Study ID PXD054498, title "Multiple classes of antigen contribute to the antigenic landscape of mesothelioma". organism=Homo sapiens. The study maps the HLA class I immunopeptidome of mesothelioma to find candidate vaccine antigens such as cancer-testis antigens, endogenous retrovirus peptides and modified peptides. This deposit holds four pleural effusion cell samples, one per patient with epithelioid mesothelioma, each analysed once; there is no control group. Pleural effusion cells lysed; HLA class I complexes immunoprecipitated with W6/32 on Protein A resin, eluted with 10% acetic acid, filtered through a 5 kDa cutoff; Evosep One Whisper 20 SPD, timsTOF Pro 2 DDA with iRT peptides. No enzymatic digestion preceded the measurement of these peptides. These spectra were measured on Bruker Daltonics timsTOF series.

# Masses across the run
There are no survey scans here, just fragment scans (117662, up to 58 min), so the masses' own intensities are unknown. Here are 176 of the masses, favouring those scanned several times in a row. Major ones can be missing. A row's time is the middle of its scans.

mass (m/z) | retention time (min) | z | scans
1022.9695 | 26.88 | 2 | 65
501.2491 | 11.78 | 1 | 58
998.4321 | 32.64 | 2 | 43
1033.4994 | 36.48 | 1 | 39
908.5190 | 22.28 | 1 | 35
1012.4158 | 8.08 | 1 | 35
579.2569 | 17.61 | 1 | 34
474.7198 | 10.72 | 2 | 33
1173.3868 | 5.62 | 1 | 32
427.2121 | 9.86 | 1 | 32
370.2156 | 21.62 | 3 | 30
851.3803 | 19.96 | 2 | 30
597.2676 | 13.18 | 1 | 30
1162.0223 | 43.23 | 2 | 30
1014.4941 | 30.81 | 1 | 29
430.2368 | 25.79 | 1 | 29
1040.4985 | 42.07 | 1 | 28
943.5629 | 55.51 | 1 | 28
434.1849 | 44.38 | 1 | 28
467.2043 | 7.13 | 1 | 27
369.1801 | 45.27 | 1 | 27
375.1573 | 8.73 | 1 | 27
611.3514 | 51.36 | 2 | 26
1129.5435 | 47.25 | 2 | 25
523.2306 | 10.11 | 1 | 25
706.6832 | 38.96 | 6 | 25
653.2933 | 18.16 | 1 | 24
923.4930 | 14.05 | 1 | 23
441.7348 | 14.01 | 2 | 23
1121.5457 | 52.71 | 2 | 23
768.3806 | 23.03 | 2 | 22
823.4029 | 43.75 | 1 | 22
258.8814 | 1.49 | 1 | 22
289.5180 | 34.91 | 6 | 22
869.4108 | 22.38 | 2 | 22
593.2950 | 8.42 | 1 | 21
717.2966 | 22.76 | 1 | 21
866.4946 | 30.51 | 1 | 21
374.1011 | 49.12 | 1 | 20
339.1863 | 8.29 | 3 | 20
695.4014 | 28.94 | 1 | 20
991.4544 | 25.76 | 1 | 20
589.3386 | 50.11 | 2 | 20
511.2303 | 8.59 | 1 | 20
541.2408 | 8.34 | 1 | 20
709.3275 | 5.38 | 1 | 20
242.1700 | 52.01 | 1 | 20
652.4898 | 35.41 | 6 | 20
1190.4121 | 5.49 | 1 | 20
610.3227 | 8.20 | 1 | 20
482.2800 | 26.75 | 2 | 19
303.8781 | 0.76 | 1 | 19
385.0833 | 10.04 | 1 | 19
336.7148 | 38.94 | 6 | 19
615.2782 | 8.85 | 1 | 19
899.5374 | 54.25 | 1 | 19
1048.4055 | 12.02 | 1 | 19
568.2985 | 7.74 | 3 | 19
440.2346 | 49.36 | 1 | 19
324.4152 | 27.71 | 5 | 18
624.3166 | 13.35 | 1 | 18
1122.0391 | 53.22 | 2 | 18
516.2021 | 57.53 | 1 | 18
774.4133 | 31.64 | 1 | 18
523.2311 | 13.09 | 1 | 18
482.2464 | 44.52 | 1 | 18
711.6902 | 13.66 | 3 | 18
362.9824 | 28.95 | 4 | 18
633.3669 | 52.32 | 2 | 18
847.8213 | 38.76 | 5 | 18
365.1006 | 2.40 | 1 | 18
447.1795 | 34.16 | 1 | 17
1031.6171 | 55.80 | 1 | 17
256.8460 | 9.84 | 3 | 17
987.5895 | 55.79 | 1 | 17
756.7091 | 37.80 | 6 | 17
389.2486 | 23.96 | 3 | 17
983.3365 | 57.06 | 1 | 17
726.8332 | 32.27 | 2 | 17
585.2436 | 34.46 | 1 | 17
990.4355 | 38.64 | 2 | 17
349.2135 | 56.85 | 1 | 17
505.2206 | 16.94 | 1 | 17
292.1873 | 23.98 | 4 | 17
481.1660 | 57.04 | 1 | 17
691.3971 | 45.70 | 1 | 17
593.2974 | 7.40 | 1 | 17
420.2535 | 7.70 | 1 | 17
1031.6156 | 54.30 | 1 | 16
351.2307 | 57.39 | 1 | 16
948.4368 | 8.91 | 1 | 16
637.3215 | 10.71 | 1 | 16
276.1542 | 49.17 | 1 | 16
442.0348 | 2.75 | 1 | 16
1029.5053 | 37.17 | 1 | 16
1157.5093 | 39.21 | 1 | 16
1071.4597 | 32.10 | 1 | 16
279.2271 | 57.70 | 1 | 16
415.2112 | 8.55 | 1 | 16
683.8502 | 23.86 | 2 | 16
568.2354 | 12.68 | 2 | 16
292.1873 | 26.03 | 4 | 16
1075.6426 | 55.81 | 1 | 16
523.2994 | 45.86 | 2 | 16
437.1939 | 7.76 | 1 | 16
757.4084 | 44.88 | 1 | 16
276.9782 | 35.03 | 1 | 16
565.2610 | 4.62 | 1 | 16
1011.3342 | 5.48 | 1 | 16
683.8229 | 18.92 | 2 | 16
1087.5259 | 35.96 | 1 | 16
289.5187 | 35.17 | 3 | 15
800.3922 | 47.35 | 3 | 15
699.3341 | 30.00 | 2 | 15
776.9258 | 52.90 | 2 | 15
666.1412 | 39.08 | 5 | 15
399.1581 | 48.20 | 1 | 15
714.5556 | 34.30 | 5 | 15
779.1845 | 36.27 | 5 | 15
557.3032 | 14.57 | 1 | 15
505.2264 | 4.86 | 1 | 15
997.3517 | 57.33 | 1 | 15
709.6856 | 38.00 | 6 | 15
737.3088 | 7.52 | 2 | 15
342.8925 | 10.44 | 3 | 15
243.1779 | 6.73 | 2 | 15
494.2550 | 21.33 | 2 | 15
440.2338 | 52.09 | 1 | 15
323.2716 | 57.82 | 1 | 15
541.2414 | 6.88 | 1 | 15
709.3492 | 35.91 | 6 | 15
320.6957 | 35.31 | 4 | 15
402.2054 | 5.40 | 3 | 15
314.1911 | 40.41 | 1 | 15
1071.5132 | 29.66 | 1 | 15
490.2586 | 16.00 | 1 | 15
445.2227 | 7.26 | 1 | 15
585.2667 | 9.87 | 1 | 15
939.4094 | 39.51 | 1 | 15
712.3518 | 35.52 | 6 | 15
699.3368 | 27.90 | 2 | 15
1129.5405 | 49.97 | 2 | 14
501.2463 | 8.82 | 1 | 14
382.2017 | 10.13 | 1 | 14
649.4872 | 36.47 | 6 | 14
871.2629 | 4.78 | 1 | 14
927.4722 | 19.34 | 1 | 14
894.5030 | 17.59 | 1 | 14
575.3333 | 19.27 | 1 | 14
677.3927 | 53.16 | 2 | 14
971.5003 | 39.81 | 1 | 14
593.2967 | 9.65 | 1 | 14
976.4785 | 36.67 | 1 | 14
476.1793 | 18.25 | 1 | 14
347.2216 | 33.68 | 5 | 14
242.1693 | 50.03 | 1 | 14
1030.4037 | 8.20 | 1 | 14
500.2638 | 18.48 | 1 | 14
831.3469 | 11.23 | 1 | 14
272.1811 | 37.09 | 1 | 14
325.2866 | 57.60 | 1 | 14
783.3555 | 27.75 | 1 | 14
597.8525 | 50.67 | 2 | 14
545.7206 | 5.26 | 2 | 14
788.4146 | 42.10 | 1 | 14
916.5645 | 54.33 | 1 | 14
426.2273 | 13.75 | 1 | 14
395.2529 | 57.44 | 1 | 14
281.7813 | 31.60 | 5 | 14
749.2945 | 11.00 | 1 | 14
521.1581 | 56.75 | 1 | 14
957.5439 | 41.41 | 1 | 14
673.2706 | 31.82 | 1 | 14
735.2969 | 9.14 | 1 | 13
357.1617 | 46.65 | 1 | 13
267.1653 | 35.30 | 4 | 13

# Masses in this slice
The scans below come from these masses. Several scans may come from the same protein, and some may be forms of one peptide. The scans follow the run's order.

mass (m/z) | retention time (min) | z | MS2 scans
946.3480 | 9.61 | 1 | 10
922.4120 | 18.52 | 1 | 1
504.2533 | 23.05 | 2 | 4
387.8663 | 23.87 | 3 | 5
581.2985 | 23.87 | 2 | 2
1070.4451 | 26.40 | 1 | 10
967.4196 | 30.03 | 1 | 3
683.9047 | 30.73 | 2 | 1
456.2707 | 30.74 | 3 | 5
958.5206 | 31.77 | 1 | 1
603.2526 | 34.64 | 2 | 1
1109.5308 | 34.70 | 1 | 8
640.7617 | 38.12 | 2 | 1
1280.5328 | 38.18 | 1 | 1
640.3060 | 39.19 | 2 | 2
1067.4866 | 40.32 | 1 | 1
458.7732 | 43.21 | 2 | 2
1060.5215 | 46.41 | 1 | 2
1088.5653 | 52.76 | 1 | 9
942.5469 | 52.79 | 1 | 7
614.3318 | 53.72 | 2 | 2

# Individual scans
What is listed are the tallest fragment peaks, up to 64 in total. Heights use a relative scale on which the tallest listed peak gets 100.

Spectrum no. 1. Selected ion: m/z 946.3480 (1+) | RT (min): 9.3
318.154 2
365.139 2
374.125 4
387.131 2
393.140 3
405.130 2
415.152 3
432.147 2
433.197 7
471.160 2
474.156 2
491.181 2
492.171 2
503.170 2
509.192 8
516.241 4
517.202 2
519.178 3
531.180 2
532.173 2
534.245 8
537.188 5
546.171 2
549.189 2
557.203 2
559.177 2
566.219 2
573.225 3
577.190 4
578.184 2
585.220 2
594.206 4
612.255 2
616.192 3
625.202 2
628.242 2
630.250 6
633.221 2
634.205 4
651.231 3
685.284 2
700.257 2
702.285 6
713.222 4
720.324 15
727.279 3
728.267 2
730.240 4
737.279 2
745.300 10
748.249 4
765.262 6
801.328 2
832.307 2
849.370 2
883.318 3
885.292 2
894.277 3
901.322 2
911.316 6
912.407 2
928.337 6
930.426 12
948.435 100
Labelled peaks:
ion	m/z
y5	573.23
y6 +G	630.25
y8 +SD	832.31
b4	374.13
b5 +Y	537.19
b6 +G	594.21
b7 +G	651.23
b8 +N	765.26
y4-NH3	393.14
y7-H2O	727.28
y7-NH3	728.27
b5-H2O	519.18
b6-NH3	577.19
b7-H2O	633.22
b7-NH3	634.21
b8-NH3	748.25
a5	509.19
a6	566.22
a8	737.28
prec-H2O	928.34
b6-NH3 isotope	578.18
Peptide call: NSDGYGGNY
Confidence in the match: very strong
Source protein: ATP-dependent RNA helicase DDX3Y (DDX3Y, O15523) (or a close relative)

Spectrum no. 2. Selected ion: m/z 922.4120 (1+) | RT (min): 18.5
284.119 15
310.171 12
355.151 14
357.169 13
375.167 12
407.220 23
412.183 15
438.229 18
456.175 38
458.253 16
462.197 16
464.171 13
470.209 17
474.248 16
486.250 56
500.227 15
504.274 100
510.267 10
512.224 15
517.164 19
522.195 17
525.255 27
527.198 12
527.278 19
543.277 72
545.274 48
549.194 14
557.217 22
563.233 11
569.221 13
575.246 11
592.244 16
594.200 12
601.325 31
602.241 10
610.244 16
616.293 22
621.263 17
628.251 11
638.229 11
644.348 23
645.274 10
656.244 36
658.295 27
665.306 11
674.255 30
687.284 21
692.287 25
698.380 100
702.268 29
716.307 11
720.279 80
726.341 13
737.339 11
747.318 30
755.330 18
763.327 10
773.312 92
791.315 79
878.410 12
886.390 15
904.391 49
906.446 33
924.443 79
Labelled peaks:
ion	m/z
y5	486.25
y6 +G	543.28
y7 +D	658.30
b7	720.28
b8 +A	791.32
y6-H2O	525.26
b7-H2O	702.27
b8-H2O	773.31
a7	692.29
a8	763.33
prec-H2O	904.39
internal PGE	284.12
Peptide call: YTDGPGEAL
Confidence in the match: strong
Source protein: ATP-dependent RNA helicase DDX3Y (DDX3Y, O15523)

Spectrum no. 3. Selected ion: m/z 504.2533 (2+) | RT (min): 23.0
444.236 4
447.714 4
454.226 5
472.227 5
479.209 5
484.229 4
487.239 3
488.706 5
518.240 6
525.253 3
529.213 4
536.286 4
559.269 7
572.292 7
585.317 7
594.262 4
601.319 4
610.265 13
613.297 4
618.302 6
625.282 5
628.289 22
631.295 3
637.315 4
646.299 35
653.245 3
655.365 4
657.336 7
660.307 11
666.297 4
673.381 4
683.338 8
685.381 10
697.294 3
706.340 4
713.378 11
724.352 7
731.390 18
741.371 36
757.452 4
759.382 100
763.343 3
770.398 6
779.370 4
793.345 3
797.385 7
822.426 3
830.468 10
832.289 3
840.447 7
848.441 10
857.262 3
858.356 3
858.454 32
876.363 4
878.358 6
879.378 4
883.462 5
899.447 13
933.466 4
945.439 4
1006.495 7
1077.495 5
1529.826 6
Labelled peaks:
ion	m/z
y5	536.29
b4	472.23
b5 +S	559.27
b6 +S	646.30
b7 +I	759.38
b8 +V	858.45
b4-H2O	454.23
b6-H2O	628.29
b7-H2O	741.37
b8-H2O	840.45
a4	444.24
a6	618.30
a7	731.39
Peptide call: KEDVSSIVM
Confidence in the match: very strong
Source protein: Nesprin-1 (SYNE1, Q8NF91)

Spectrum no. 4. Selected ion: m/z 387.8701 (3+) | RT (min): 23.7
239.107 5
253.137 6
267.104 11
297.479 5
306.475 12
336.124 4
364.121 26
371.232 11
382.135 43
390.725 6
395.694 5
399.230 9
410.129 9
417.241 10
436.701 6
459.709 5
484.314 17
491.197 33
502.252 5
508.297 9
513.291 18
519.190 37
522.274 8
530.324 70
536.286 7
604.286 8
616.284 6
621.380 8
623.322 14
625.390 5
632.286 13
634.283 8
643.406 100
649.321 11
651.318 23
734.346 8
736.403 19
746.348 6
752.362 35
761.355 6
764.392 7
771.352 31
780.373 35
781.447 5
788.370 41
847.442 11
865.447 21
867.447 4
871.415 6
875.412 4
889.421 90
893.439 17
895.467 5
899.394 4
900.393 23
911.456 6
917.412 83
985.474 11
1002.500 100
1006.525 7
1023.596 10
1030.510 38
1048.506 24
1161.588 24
Labelled peaks:
ion	m/z
y4	530.32
y5 +L	643.41
y6(2+) +H	390.73
y7 +D	895.47
b2 +HE	267.10
b3 +D	382.14
b4 +H	519.19
b5 +L	632.29
b6 +R	788.37
b7 +E	917.41
b8 +L	1030.51
y4-NH3	513.29
y5-H2O	625.39
y8-H2O	1006.53
b3-H2O	364.12
b6-NH3	771.35
b7-H2O	899.39
b7-NH3	900.39
a2	239.11
a4	491.20
a5	604.29
a7	889.42
a8	1002.50
prec	1161.59
internal LRE	399.23
internal DHLR	522.27
internal HLRE	536.29
Peptide call: HEDHLRELL
Confidence in the match: very strong
Source protein: Myosin regulatory light polypeptide 9 (MYL9, P24844)

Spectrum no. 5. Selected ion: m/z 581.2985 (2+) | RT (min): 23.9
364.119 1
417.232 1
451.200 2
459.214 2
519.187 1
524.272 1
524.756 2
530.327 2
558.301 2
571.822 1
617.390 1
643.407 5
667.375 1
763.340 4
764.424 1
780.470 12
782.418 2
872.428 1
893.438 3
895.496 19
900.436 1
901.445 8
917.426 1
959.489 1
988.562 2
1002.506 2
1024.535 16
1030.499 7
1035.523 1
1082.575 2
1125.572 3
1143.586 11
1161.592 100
The same neutral mass as scan 4, at another charge and at about the same time. Shared peaks include that scan's b4, b7, b8, y4 and y5.
Labelled peaks:
ion	m/z
y4	530.33
y5 +L	643.41
y6 +H	780.47
y7 +D	895.50
y8 +E	1024.54
b4	519.19
b7 +LRE	917.43
b7(2+)	459.21
b8 +L	1030.50
b3-H2O	364.12
a8	1002.51
prec	1161.59
Peptide call: HEDHLRELL
Confidence in the match: very strong
Source protein: Myosin regulatory light polypeptide 9 (MYL9, P24844)

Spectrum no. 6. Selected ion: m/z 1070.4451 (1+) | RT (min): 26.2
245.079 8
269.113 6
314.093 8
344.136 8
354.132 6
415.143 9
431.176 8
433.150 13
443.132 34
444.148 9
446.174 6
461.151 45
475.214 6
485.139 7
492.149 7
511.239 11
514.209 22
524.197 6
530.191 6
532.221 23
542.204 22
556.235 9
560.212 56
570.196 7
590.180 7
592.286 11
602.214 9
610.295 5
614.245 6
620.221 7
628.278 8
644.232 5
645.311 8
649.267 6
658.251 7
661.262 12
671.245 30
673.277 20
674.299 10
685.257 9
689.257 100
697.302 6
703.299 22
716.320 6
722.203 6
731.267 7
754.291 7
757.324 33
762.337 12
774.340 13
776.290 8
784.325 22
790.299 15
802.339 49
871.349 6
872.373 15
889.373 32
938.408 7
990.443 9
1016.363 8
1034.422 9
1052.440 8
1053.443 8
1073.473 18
Labelled peaks:
ion	m/z
y2 +SY	269.11
y4 +EL	511.24
y5 +V	610.30
b4	461.15
b5 +V	560.21
b6 +E	689.26
b7 +L	802.34
b8 +S	889.37
y5-H2O	592.29
b4-H2O	443.13
b5-H2O	542.20
b6-H2O	671.25
b7-H2O	784.33
b8-H2O	871.35
a4	433.15
a5	532.22
a6	661.26
a7	774.34
prec-H2O	1052.44
prec-NH3	1053.44
internal DE	245.08
internal SDEV	431.18
Peptide call: ESDEVELSY
Confidence in the match: very strong
Source protein: Heterogeneous nuclear ribonucleoprotein U (HNRNPU, Q00839)

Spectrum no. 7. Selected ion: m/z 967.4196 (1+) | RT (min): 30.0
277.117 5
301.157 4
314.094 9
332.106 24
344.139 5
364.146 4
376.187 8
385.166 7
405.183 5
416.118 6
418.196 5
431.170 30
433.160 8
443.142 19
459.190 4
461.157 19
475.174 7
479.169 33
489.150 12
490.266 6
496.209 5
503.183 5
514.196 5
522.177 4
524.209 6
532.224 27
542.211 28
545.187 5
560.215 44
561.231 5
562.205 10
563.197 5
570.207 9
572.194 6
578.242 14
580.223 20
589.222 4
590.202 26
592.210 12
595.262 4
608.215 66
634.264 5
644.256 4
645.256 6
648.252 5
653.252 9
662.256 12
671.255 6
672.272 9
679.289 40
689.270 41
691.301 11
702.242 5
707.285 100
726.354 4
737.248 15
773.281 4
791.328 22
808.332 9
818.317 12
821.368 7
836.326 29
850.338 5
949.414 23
Labelled peaks:
ion	m/z
y6	691.30
b2 +FE	277.12
b3 +S	364.15
b4 +D	479.17
b5 +E	608.22
b6 +V	707.29
b7 +E	836.33
b4-H2O	461.16
b5-H2O	590.20
b6-H2O	689.27
b7-H2O	818.32
a5	580.22
a6	679.29
a7	808.33
prec-H2O	949.41
internal ESD-H2O	314.09
internal ESD	332.11
internal DEV	344.14
internal SDEV	431.17
Peptide call: FESDEVEL
Confidence in the match: very strong
Source protein: Heterogeneous nuclear ribonucleoprotein U (HNRNPU, Q00839)

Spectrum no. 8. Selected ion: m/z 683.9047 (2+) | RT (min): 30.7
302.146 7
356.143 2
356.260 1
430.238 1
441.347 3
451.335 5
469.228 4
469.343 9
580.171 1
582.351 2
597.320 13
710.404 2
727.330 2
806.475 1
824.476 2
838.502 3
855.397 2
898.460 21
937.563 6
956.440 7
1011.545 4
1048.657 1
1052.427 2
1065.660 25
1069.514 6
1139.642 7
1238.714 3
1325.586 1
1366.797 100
Labelled peaks:
ion	m/z
y2 +PW	302.15
y3 +K	430.24
y7	898.46
y8 +I	1011.55
y9 +K	1139.64
y10 +V	1238.71
b3 +KVK	356.26
b4 +I	469.34
b7 +PEE	824.48
b8 +L	937.56
b9 +K	1065.66
b4-H2O	451.34
b7-H2O	806.48
b9-NH3	1048.66
a4	441.35
prec	1366.80
internal PEE	356.14
internal IPEE	469.23
internal PEELK	597.32
Peptide call: KVKIPEELKPW
Confidence in the match: very strong
Source protein: Mortality factor 4-like protein 1 (MORF4L1, Q9UBU8) (or a close relative)

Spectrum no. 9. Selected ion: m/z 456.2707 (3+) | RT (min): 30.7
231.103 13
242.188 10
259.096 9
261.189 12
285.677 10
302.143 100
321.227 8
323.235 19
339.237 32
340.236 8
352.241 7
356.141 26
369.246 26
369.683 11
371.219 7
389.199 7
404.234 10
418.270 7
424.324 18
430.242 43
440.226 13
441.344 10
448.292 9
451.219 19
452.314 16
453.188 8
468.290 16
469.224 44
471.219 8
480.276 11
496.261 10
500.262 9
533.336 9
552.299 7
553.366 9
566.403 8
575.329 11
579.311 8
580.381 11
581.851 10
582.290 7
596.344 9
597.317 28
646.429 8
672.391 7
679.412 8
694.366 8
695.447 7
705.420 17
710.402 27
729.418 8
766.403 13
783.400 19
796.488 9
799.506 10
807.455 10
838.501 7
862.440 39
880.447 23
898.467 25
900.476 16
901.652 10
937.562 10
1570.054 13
The same neutral mass as scan 8, in a different charge state and at about the same time. Recurring here: that scan's b8, y2, y3 and y7.
Labelled peaks:
ion	m/z
y2 +PW	302.14
y3 +K	430.24
y5 +EL	672.39
y7 +PE	898.47
b5	566.40
b6 +E	695.45
b8 +EL	937.56
b9(2+) +K	533.34
b10(2+) +P	581.85
y6-H2O	783.40
y7-H2O	880.45
b3-NH3	339.24
b4-NH3	452.31
b7-NH3	807.46
b7-NH3(2+)	404.23
internal PEE	356.14
internal IPEE	469.22
internal PEELK	597.32
internal PEELKP	694.37
b3-NH3 isotope	340.24
Peptide call: KVKIPEELKPW
Confidence in the match: very strong
Source protein: Mortality factor 4-like protein 1 (MORF4L1, Q9UBU8) (or a close relative)

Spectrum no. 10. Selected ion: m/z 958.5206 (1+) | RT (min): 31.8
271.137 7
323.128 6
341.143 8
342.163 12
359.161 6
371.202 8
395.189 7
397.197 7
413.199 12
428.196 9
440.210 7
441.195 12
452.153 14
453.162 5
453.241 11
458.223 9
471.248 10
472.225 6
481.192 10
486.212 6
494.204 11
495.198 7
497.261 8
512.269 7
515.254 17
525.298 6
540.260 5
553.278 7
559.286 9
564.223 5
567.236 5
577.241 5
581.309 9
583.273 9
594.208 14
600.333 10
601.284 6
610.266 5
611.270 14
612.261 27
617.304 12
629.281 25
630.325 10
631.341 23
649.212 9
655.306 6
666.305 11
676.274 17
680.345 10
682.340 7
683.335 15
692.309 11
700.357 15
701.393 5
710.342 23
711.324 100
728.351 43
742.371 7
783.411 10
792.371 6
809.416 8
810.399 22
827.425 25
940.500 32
Labelled peaks:
ion	m/z
y7	701.39
b3 +QET	359.16
b4 +V	458.22
b5 +G	515.25
b6 +N	629.28
b7 +V	728.35
b8 +V	827.43
b4-H2O	440.21
b4-NH3	441.20
b6-H2O	611.27
b6-NH3	612.26
b7-H2O	710.34
b7-NH3	711.32
b8-H2O	809.42
b8-NH3	810.40
a6	601.28
a7	700.36
prec-H2O	940.50
internal VGN	271.14
Peptide call: QETVGNVVL
Confidence in the match: very strong
Source protein: Arachidonate 5-lipoxygenase-activating protein (ALOX5AP, P20292)

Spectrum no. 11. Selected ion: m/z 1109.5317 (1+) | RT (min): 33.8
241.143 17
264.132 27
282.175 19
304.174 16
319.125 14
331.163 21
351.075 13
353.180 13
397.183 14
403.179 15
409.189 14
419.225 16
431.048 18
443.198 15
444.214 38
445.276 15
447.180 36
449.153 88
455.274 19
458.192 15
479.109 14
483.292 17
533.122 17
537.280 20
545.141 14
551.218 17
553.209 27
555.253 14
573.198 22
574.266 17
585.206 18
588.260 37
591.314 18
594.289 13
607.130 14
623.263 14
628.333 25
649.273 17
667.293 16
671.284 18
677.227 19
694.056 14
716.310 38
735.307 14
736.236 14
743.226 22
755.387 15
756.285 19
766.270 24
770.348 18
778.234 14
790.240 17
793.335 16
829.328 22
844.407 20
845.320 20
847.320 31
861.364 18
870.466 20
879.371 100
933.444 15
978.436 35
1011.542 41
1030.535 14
Labelled peaks:
ion	m/z
b5	588.26
b6 +Q	716.31
b7 +Y	879.37
b8 +V	978.44
b7-H2O	861.36
Peptide call: SEIEEQYVL
Confidence in the match: very strong
Source protein: Zinc finger protein 518A (ZNF518A, Q6AHZ1)

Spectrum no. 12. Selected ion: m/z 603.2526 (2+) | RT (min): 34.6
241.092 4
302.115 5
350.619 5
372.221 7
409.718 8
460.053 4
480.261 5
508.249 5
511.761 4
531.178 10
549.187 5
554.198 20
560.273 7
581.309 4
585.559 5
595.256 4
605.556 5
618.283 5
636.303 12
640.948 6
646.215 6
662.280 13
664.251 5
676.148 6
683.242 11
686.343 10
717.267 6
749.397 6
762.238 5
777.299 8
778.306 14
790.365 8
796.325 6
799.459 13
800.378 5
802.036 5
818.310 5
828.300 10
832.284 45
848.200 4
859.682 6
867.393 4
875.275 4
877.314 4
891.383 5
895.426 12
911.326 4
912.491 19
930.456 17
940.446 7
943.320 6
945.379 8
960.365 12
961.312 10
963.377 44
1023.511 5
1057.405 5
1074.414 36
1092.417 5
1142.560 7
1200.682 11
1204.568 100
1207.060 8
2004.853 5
Labelled peaks:
ion	m/z
y5	662.28
y6 +D	777.30
y7 +W	963.38
y8 +E	1092.42
b6	796.33
b8 +YD	1074.41
y7-H2O	945.38
b6-H2O	778.31
internal DHDY	531.18
internal WDHD	554.20
Peptide call: LEWDHDYDL
Confidence in the match: very strong
Source protein: Nesprin-1 (SYNE1, Q8NF91)

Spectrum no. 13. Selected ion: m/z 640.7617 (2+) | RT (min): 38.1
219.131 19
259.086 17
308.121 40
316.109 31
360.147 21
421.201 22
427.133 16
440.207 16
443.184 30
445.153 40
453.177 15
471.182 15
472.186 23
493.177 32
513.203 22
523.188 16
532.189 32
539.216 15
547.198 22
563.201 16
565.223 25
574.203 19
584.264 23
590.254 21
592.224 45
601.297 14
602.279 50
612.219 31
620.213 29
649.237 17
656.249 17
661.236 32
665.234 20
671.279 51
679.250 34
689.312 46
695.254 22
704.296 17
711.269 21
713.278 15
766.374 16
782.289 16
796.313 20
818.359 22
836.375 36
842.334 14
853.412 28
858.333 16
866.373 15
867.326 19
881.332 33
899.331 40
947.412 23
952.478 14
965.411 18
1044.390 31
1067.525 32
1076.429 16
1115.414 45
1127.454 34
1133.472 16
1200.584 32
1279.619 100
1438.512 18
Labelled peaks:
ion	m/z
y2 +SL	219.13
y5 +YGY	602.28
y6 +S	689.31
y7 +F	836.38
y8 +E	965.41
b3 +GEE	316.11
b4 +E	445.15
b5 +F	592.22
b6 +S	679.25
b7 +Y	842.33
b8 +G	899.33
y4-H2O	421.20
y5-H2O	584.26
y6-H2O	671.28
y7-H2O	818.36
y8-H2O	947.41
y9-H2O	1076.43
b4-H2O	427.13
b5-H2O	574.20
b6-H2O	661.24
b8-H2O	881.33
b9-H2O	1044.39
internal SYG	308.12
internal SYGY	471.18
Peptide call: GEEEFSYGYSL
Confidence in the match: very strong
Source protein: Heterogeneous nuclear ribonucleoprotein U (HNRNPU, Q00839)

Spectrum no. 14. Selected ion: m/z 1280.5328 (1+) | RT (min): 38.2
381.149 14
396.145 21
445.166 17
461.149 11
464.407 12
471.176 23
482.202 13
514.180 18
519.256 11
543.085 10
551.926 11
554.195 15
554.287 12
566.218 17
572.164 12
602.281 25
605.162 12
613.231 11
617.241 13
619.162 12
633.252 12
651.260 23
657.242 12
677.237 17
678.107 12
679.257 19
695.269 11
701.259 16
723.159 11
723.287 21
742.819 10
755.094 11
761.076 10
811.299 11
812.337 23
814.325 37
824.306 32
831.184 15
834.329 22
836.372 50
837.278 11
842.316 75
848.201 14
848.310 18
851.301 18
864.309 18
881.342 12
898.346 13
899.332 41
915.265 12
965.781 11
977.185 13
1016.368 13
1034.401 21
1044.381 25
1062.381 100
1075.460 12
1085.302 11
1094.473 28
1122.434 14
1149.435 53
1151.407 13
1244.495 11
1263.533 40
Same neutral mass as scan 13, at another charge and at about the same time. Recurring here: scan 13's b6, b7, b8, y5 and y7.
Labelled peaks:
ion	m/z
y5	602.28
y7 +FS	836.37
y9 +EE	1094.47
b4	445.17
b6 +FS	679.26
b7 +Y	842.32
b8 +G	899.33
b9 +Y	1062.38
b10 +S	1149.44
b7-H2O	824.31
b8-H2O	881.34
b9-H2O	1044.38
a6	651.26
a7	814.33
a9	1034.40
prec-NH3	1263.53
Peptide call: GEEEFSYGYSL
Confidence in the match: very strong
Source protein: Heterogeneous nuclear ribonucleoprotein U (HNRNPU, Q00839)

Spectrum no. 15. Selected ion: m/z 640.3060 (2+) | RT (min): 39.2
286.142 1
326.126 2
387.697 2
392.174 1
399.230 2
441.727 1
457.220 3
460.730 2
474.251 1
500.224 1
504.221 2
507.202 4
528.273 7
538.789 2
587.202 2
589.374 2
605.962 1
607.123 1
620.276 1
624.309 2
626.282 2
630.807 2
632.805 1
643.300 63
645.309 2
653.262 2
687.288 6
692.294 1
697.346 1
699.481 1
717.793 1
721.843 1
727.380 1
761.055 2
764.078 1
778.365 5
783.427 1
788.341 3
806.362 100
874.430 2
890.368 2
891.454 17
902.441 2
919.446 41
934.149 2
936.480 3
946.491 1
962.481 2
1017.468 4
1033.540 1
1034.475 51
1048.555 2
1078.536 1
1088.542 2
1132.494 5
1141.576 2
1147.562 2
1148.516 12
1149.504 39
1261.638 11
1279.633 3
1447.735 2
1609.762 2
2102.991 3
Labelled peaks:
ion	m/z
y4	474.25
b3 +REL	399.23
b4 +E	528.27
b5 +D	643.30
b6 +Y	806.36
b7 +I	919.45
b8 +D	1034.48
b9 +N	1148.52
y4-NH3	457.22
b5-NH3	626.28
b6-H2O	788.34
a6	778.37
a7	891.45
internal DYI	392.17
internal DYID	507.20
Peptide call: RELEDYIDNL
Confidence in the match: very strong
Source protein: Rab11 family-interacting protein 1 (RAB11FIP1, Q6WKZ4) (or a close relative)

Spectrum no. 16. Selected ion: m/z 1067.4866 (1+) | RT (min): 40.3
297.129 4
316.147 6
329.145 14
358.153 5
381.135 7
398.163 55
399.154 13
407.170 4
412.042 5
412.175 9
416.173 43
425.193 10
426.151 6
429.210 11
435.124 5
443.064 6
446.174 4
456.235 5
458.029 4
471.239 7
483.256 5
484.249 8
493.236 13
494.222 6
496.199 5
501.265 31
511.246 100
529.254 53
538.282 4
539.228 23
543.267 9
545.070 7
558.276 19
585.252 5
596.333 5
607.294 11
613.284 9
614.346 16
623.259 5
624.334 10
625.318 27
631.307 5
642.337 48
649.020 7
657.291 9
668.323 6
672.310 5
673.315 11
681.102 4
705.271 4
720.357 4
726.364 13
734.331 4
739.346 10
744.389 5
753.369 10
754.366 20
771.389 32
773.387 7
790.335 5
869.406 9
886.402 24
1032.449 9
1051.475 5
Labelled peaks:
ion	m/z
y3 +EDY	426.15
y4 +L	539.23
y6 +SI	739.35
b3 +NVD	329.15
b4 +S	416.17
b5 +I	529.25
b6 +L	642.34
b7 +E	771.39
b8 +D	886.40
b4-H2O	398.16
b4-NH3	399.15
b5-H2O	511.25
b6-H2O	624.33
b6-NH3	625.32
b7-H2O	753.37
b7-NH3	754.37
a5	501.27
a6	614.35
internal DSI	316.15
internal LED	358.15
internal ILED	471.24
Peptide call: NVDSILEDY
Confidence in the match: very strong
Source protein: Mortality factor 4-like protein 1 (MORF4L1, Q9UBU8)

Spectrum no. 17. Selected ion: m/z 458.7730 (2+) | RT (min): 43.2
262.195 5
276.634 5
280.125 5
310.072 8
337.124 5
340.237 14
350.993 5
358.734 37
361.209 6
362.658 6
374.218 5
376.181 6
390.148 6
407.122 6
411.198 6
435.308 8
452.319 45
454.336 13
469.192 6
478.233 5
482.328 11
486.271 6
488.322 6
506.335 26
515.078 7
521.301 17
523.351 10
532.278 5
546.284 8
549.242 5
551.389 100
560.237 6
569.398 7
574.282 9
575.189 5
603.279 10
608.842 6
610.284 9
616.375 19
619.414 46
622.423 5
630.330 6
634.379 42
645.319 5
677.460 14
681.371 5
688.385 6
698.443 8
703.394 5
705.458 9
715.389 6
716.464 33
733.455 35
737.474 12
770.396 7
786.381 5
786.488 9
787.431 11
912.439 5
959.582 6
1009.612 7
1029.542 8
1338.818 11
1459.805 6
Labelled peaks: none made
Peptide call: no reliable match

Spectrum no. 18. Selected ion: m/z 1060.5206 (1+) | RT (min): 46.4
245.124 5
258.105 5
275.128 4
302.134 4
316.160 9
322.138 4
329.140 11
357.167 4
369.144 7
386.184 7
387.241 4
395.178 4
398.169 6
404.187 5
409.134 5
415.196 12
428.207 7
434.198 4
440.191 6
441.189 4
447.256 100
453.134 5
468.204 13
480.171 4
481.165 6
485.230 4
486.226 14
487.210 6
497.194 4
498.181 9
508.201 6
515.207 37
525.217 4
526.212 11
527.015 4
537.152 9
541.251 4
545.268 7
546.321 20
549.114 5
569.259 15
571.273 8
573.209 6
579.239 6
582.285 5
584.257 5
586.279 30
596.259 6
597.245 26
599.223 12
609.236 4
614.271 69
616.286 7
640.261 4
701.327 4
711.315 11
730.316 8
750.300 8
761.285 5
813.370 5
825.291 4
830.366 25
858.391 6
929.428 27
Labelled peaks:
ion	m/z
y4	447.26
y5 +V	546.32
b3 +GEA	258.11
b5 +QE	515.21
b6 +V	614.27
b7 +P	711.32
b8 +F	858.39
b9 +A	929.43
b5-H2O	497.19
b5-NH3	498.18
b6-H2O	596.26
b6-NH3	597.25
a5	487.21
a6	586.28
internal PF	245.12
internal PFA	316.16
internal EAQ	329.14
internal QEV	357.17
internal AQEV	428.21
Peptide call: GEAQEVPFAL
Confidence in the match: very strong
Source protein: Rab11 family-interacting protein 1 (RAB11FIP1, Q6WKZ4)

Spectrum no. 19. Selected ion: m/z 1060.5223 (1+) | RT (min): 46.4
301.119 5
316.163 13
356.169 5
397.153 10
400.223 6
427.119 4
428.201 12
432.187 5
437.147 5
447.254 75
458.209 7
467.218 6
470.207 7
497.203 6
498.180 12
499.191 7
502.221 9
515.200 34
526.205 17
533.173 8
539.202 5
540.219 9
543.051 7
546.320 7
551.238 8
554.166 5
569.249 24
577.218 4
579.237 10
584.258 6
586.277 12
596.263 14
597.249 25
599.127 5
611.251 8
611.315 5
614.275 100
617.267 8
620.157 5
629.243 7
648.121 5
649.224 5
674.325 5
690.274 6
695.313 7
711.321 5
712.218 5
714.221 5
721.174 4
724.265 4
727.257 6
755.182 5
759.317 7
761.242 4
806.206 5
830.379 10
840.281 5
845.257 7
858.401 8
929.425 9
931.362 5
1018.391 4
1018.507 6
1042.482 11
Same precursor as scan 18 and at about the same time. Shared peaks include scan 18's b5, b6, b7, b9, y4 and y5.
Labelled peaks:
ion	m/z
y4	447.25
y5 +V	546.32
b5	515.20
b6 +V	614.28
b7 +P	711.32
b9 +FA	929.43
b5-NH3	498.18
b6-H2O	596.26
b6-NH3	597.25
a6	586.28
internal PFA	316.16
internal AQEV	428.20
b5-NH3 isotope	499.19
Peptide call: GEAQEVPFAL
Confidence in the match: very strong
Source protein: Rab11 family-interacting protein 1 (RAB11FIP1, Q6WKZ4)

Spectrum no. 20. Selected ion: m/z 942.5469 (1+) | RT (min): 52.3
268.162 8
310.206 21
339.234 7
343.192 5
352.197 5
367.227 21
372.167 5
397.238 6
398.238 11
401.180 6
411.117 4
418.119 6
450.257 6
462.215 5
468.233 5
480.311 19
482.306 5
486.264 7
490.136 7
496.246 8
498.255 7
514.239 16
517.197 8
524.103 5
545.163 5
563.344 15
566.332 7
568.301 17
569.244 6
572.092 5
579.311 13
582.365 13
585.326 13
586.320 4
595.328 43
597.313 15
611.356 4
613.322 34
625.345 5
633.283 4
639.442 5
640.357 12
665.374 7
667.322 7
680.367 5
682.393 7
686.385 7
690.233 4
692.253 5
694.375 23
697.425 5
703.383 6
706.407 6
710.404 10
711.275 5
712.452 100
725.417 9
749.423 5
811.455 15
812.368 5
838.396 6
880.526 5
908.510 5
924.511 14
Labelled peaks:
ion	m/z
y7	712.45
b5	498.26
b6 +V	597.31
b7 +L	710.40
b8 +T	811.46
b6-H2O	579.31
prec-H2O	924.51
internal PGL	268.16
internal PGLV	367.23
internal PGLVL	480.31
Peptide call: TEPGLVLTL
Confidence in the match: strong
Source protein: Regulator of chromosome condensation (RCC1, P18754)

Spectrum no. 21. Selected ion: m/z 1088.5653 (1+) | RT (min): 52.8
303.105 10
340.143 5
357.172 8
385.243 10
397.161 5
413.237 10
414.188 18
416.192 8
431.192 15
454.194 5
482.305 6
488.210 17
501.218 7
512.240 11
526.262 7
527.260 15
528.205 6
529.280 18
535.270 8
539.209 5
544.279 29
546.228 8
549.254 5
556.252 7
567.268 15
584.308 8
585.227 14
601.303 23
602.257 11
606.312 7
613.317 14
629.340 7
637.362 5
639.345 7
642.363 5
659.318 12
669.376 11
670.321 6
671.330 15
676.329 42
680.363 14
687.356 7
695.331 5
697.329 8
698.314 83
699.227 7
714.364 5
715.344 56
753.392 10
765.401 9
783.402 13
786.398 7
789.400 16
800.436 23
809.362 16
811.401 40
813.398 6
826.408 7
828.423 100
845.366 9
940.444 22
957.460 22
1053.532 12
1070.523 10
Labelled peaks:
ion	m/z
y6	676.33
y7 +I	789.40
b4	413.24
b5 +M	544.28
b6 +G	601.30
b7 +N	715.34
b8 +I	828.42
b9 +E	957.46
y6-NH3	659.32
b5-H2O	526.26
b7-H2O	697.33
b7-NH3	698.31
b8-NH3	811.40
b9-NH3	940.44
a4	385.24
a8	800.44
prec-H2O	1070.52
internal MGN	303.11
internal NIE	357.17
internal IMGN	416.19
Peptide call: GEIIMGNIEL
Confidence in the match: very strong
Source protein: ATP-dependent RNA helicase DDX3Y (DDX3Y, O15523) (or a close relative)

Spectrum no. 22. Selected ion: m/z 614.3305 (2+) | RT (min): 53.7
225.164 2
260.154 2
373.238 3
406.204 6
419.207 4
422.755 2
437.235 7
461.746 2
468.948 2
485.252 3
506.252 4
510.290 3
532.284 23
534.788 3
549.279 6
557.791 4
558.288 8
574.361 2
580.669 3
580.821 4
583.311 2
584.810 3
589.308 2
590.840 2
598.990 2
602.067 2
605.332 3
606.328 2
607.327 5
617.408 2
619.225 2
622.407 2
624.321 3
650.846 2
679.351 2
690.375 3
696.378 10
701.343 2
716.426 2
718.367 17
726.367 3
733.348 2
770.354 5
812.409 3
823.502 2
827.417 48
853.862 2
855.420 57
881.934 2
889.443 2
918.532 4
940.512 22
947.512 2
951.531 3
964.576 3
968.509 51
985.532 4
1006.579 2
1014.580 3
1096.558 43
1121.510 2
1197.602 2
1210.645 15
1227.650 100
Labelled peaks:
ion	m/z
y2 +QL	260.15
y3 +I	373.24
y4 +H	510.29
y5 +W	696.38
y6(2+) +D	406.20
b4	532.28
b5 +W	718.37
b6 +H	855.42
b7 +I	968.51
b8 +Q	1096.56
y5-NH3	679.35
b5-NH3	701.34
b6-H2O(2+)	419.21
a5	690.38
a6	827.42
a7	940.51
prec-H2O(2+)	605.33
prec	1227.65
Peptide call: RLFDWHIQL
Confidence in the match: very strong
Source protein: Nesprin-1 (SYNE1, Q8NF91)

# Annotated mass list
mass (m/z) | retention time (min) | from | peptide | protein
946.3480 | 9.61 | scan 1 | NSDGYGGNY | DDX3Y (or a close relative)
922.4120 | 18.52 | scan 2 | YTDGPGEAL | DDX3Y
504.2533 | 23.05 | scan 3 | KEDVSSIVM | SYNE1
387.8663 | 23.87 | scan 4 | HEDHLRELL | MYL9
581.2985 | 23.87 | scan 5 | HEDHLRELL | MYL9
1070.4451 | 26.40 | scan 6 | ESDEVELSY | HNRNPU
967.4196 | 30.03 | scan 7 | FESDEVEL | HNRNPU
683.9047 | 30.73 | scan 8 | KVKIPEELKPW | MORF4L1 (or a close relative)
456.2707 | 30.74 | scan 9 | KVKIPEELKPW | MORF4L1 (or a close relative)
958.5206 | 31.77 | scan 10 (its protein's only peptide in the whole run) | QETVGNVVL | ALOX5AP (rests on one peptide)
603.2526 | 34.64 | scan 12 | LEWDHDYDL | SYNE1
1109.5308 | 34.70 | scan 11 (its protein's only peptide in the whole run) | SEIEEQYVL | ZNF518A (rests on one peptide)
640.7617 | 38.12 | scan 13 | GEEEFSYGYSL | HNRNPU
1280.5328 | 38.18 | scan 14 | GEEEFSYGYSL | HNRNPU
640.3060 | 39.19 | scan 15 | RELEDYIDNL | RAB11FIP1 (or a close relative)
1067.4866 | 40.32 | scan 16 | NVDSILEDY | MORF4L1
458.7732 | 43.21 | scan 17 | unknown | -
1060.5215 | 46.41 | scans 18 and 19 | GEAQEVPFAL | RAB11FIP1
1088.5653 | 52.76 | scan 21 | GEIIMGNIEL | DDX3Y (or a close relative)
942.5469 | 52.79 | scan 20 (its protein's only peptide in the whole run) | TEPGLVLTL | RCC1 (rests on one peptide)
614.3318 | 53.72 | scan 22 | RLFDWHIQL | SYNE1

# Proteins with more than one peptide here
- Scans 1, 2 and 21: 3 peptides of ATP-dependent RNA helicase DDX3Y (DDX3Y, O15523). These scans cover residues 186-195, 241-249 and 642-650 of its 660 residues. 2 of the peptides could also come from a close relative.
- Scans 3, 12 and 22: 3 peptides of Nesprin-1 (SYNE1, Q8NF91). These scans cover residues 395-403, 7093-7101 and 8283-8291 of its 8797 residues.
- Scans 6, 7, 13 and 14: 3 peptides of Heterogeneous nuclear ribonucleoprotein U (HNRNPU, Q00839). These scans cover residues 373-383 and 412-421 of its 825 residues.
- Scans 8, 9 and 16: 2 peptides of Mortality factor 4-like protein 1 (MORF4L1, Q9UBU8). These scans cover residues 196-206 and 228-236 of its 362 residues. 1 of the peptides could also come from a close relative.
- Scans 15, 18 and 19: 2 peptides of Rab11 family-interacting protein 1 (RAB11FIP1, Q6WKZ4). These scans cover residues 721-730 and 1249-1258 of its 1283 residues. 1 of the peptides could also come from a close relative.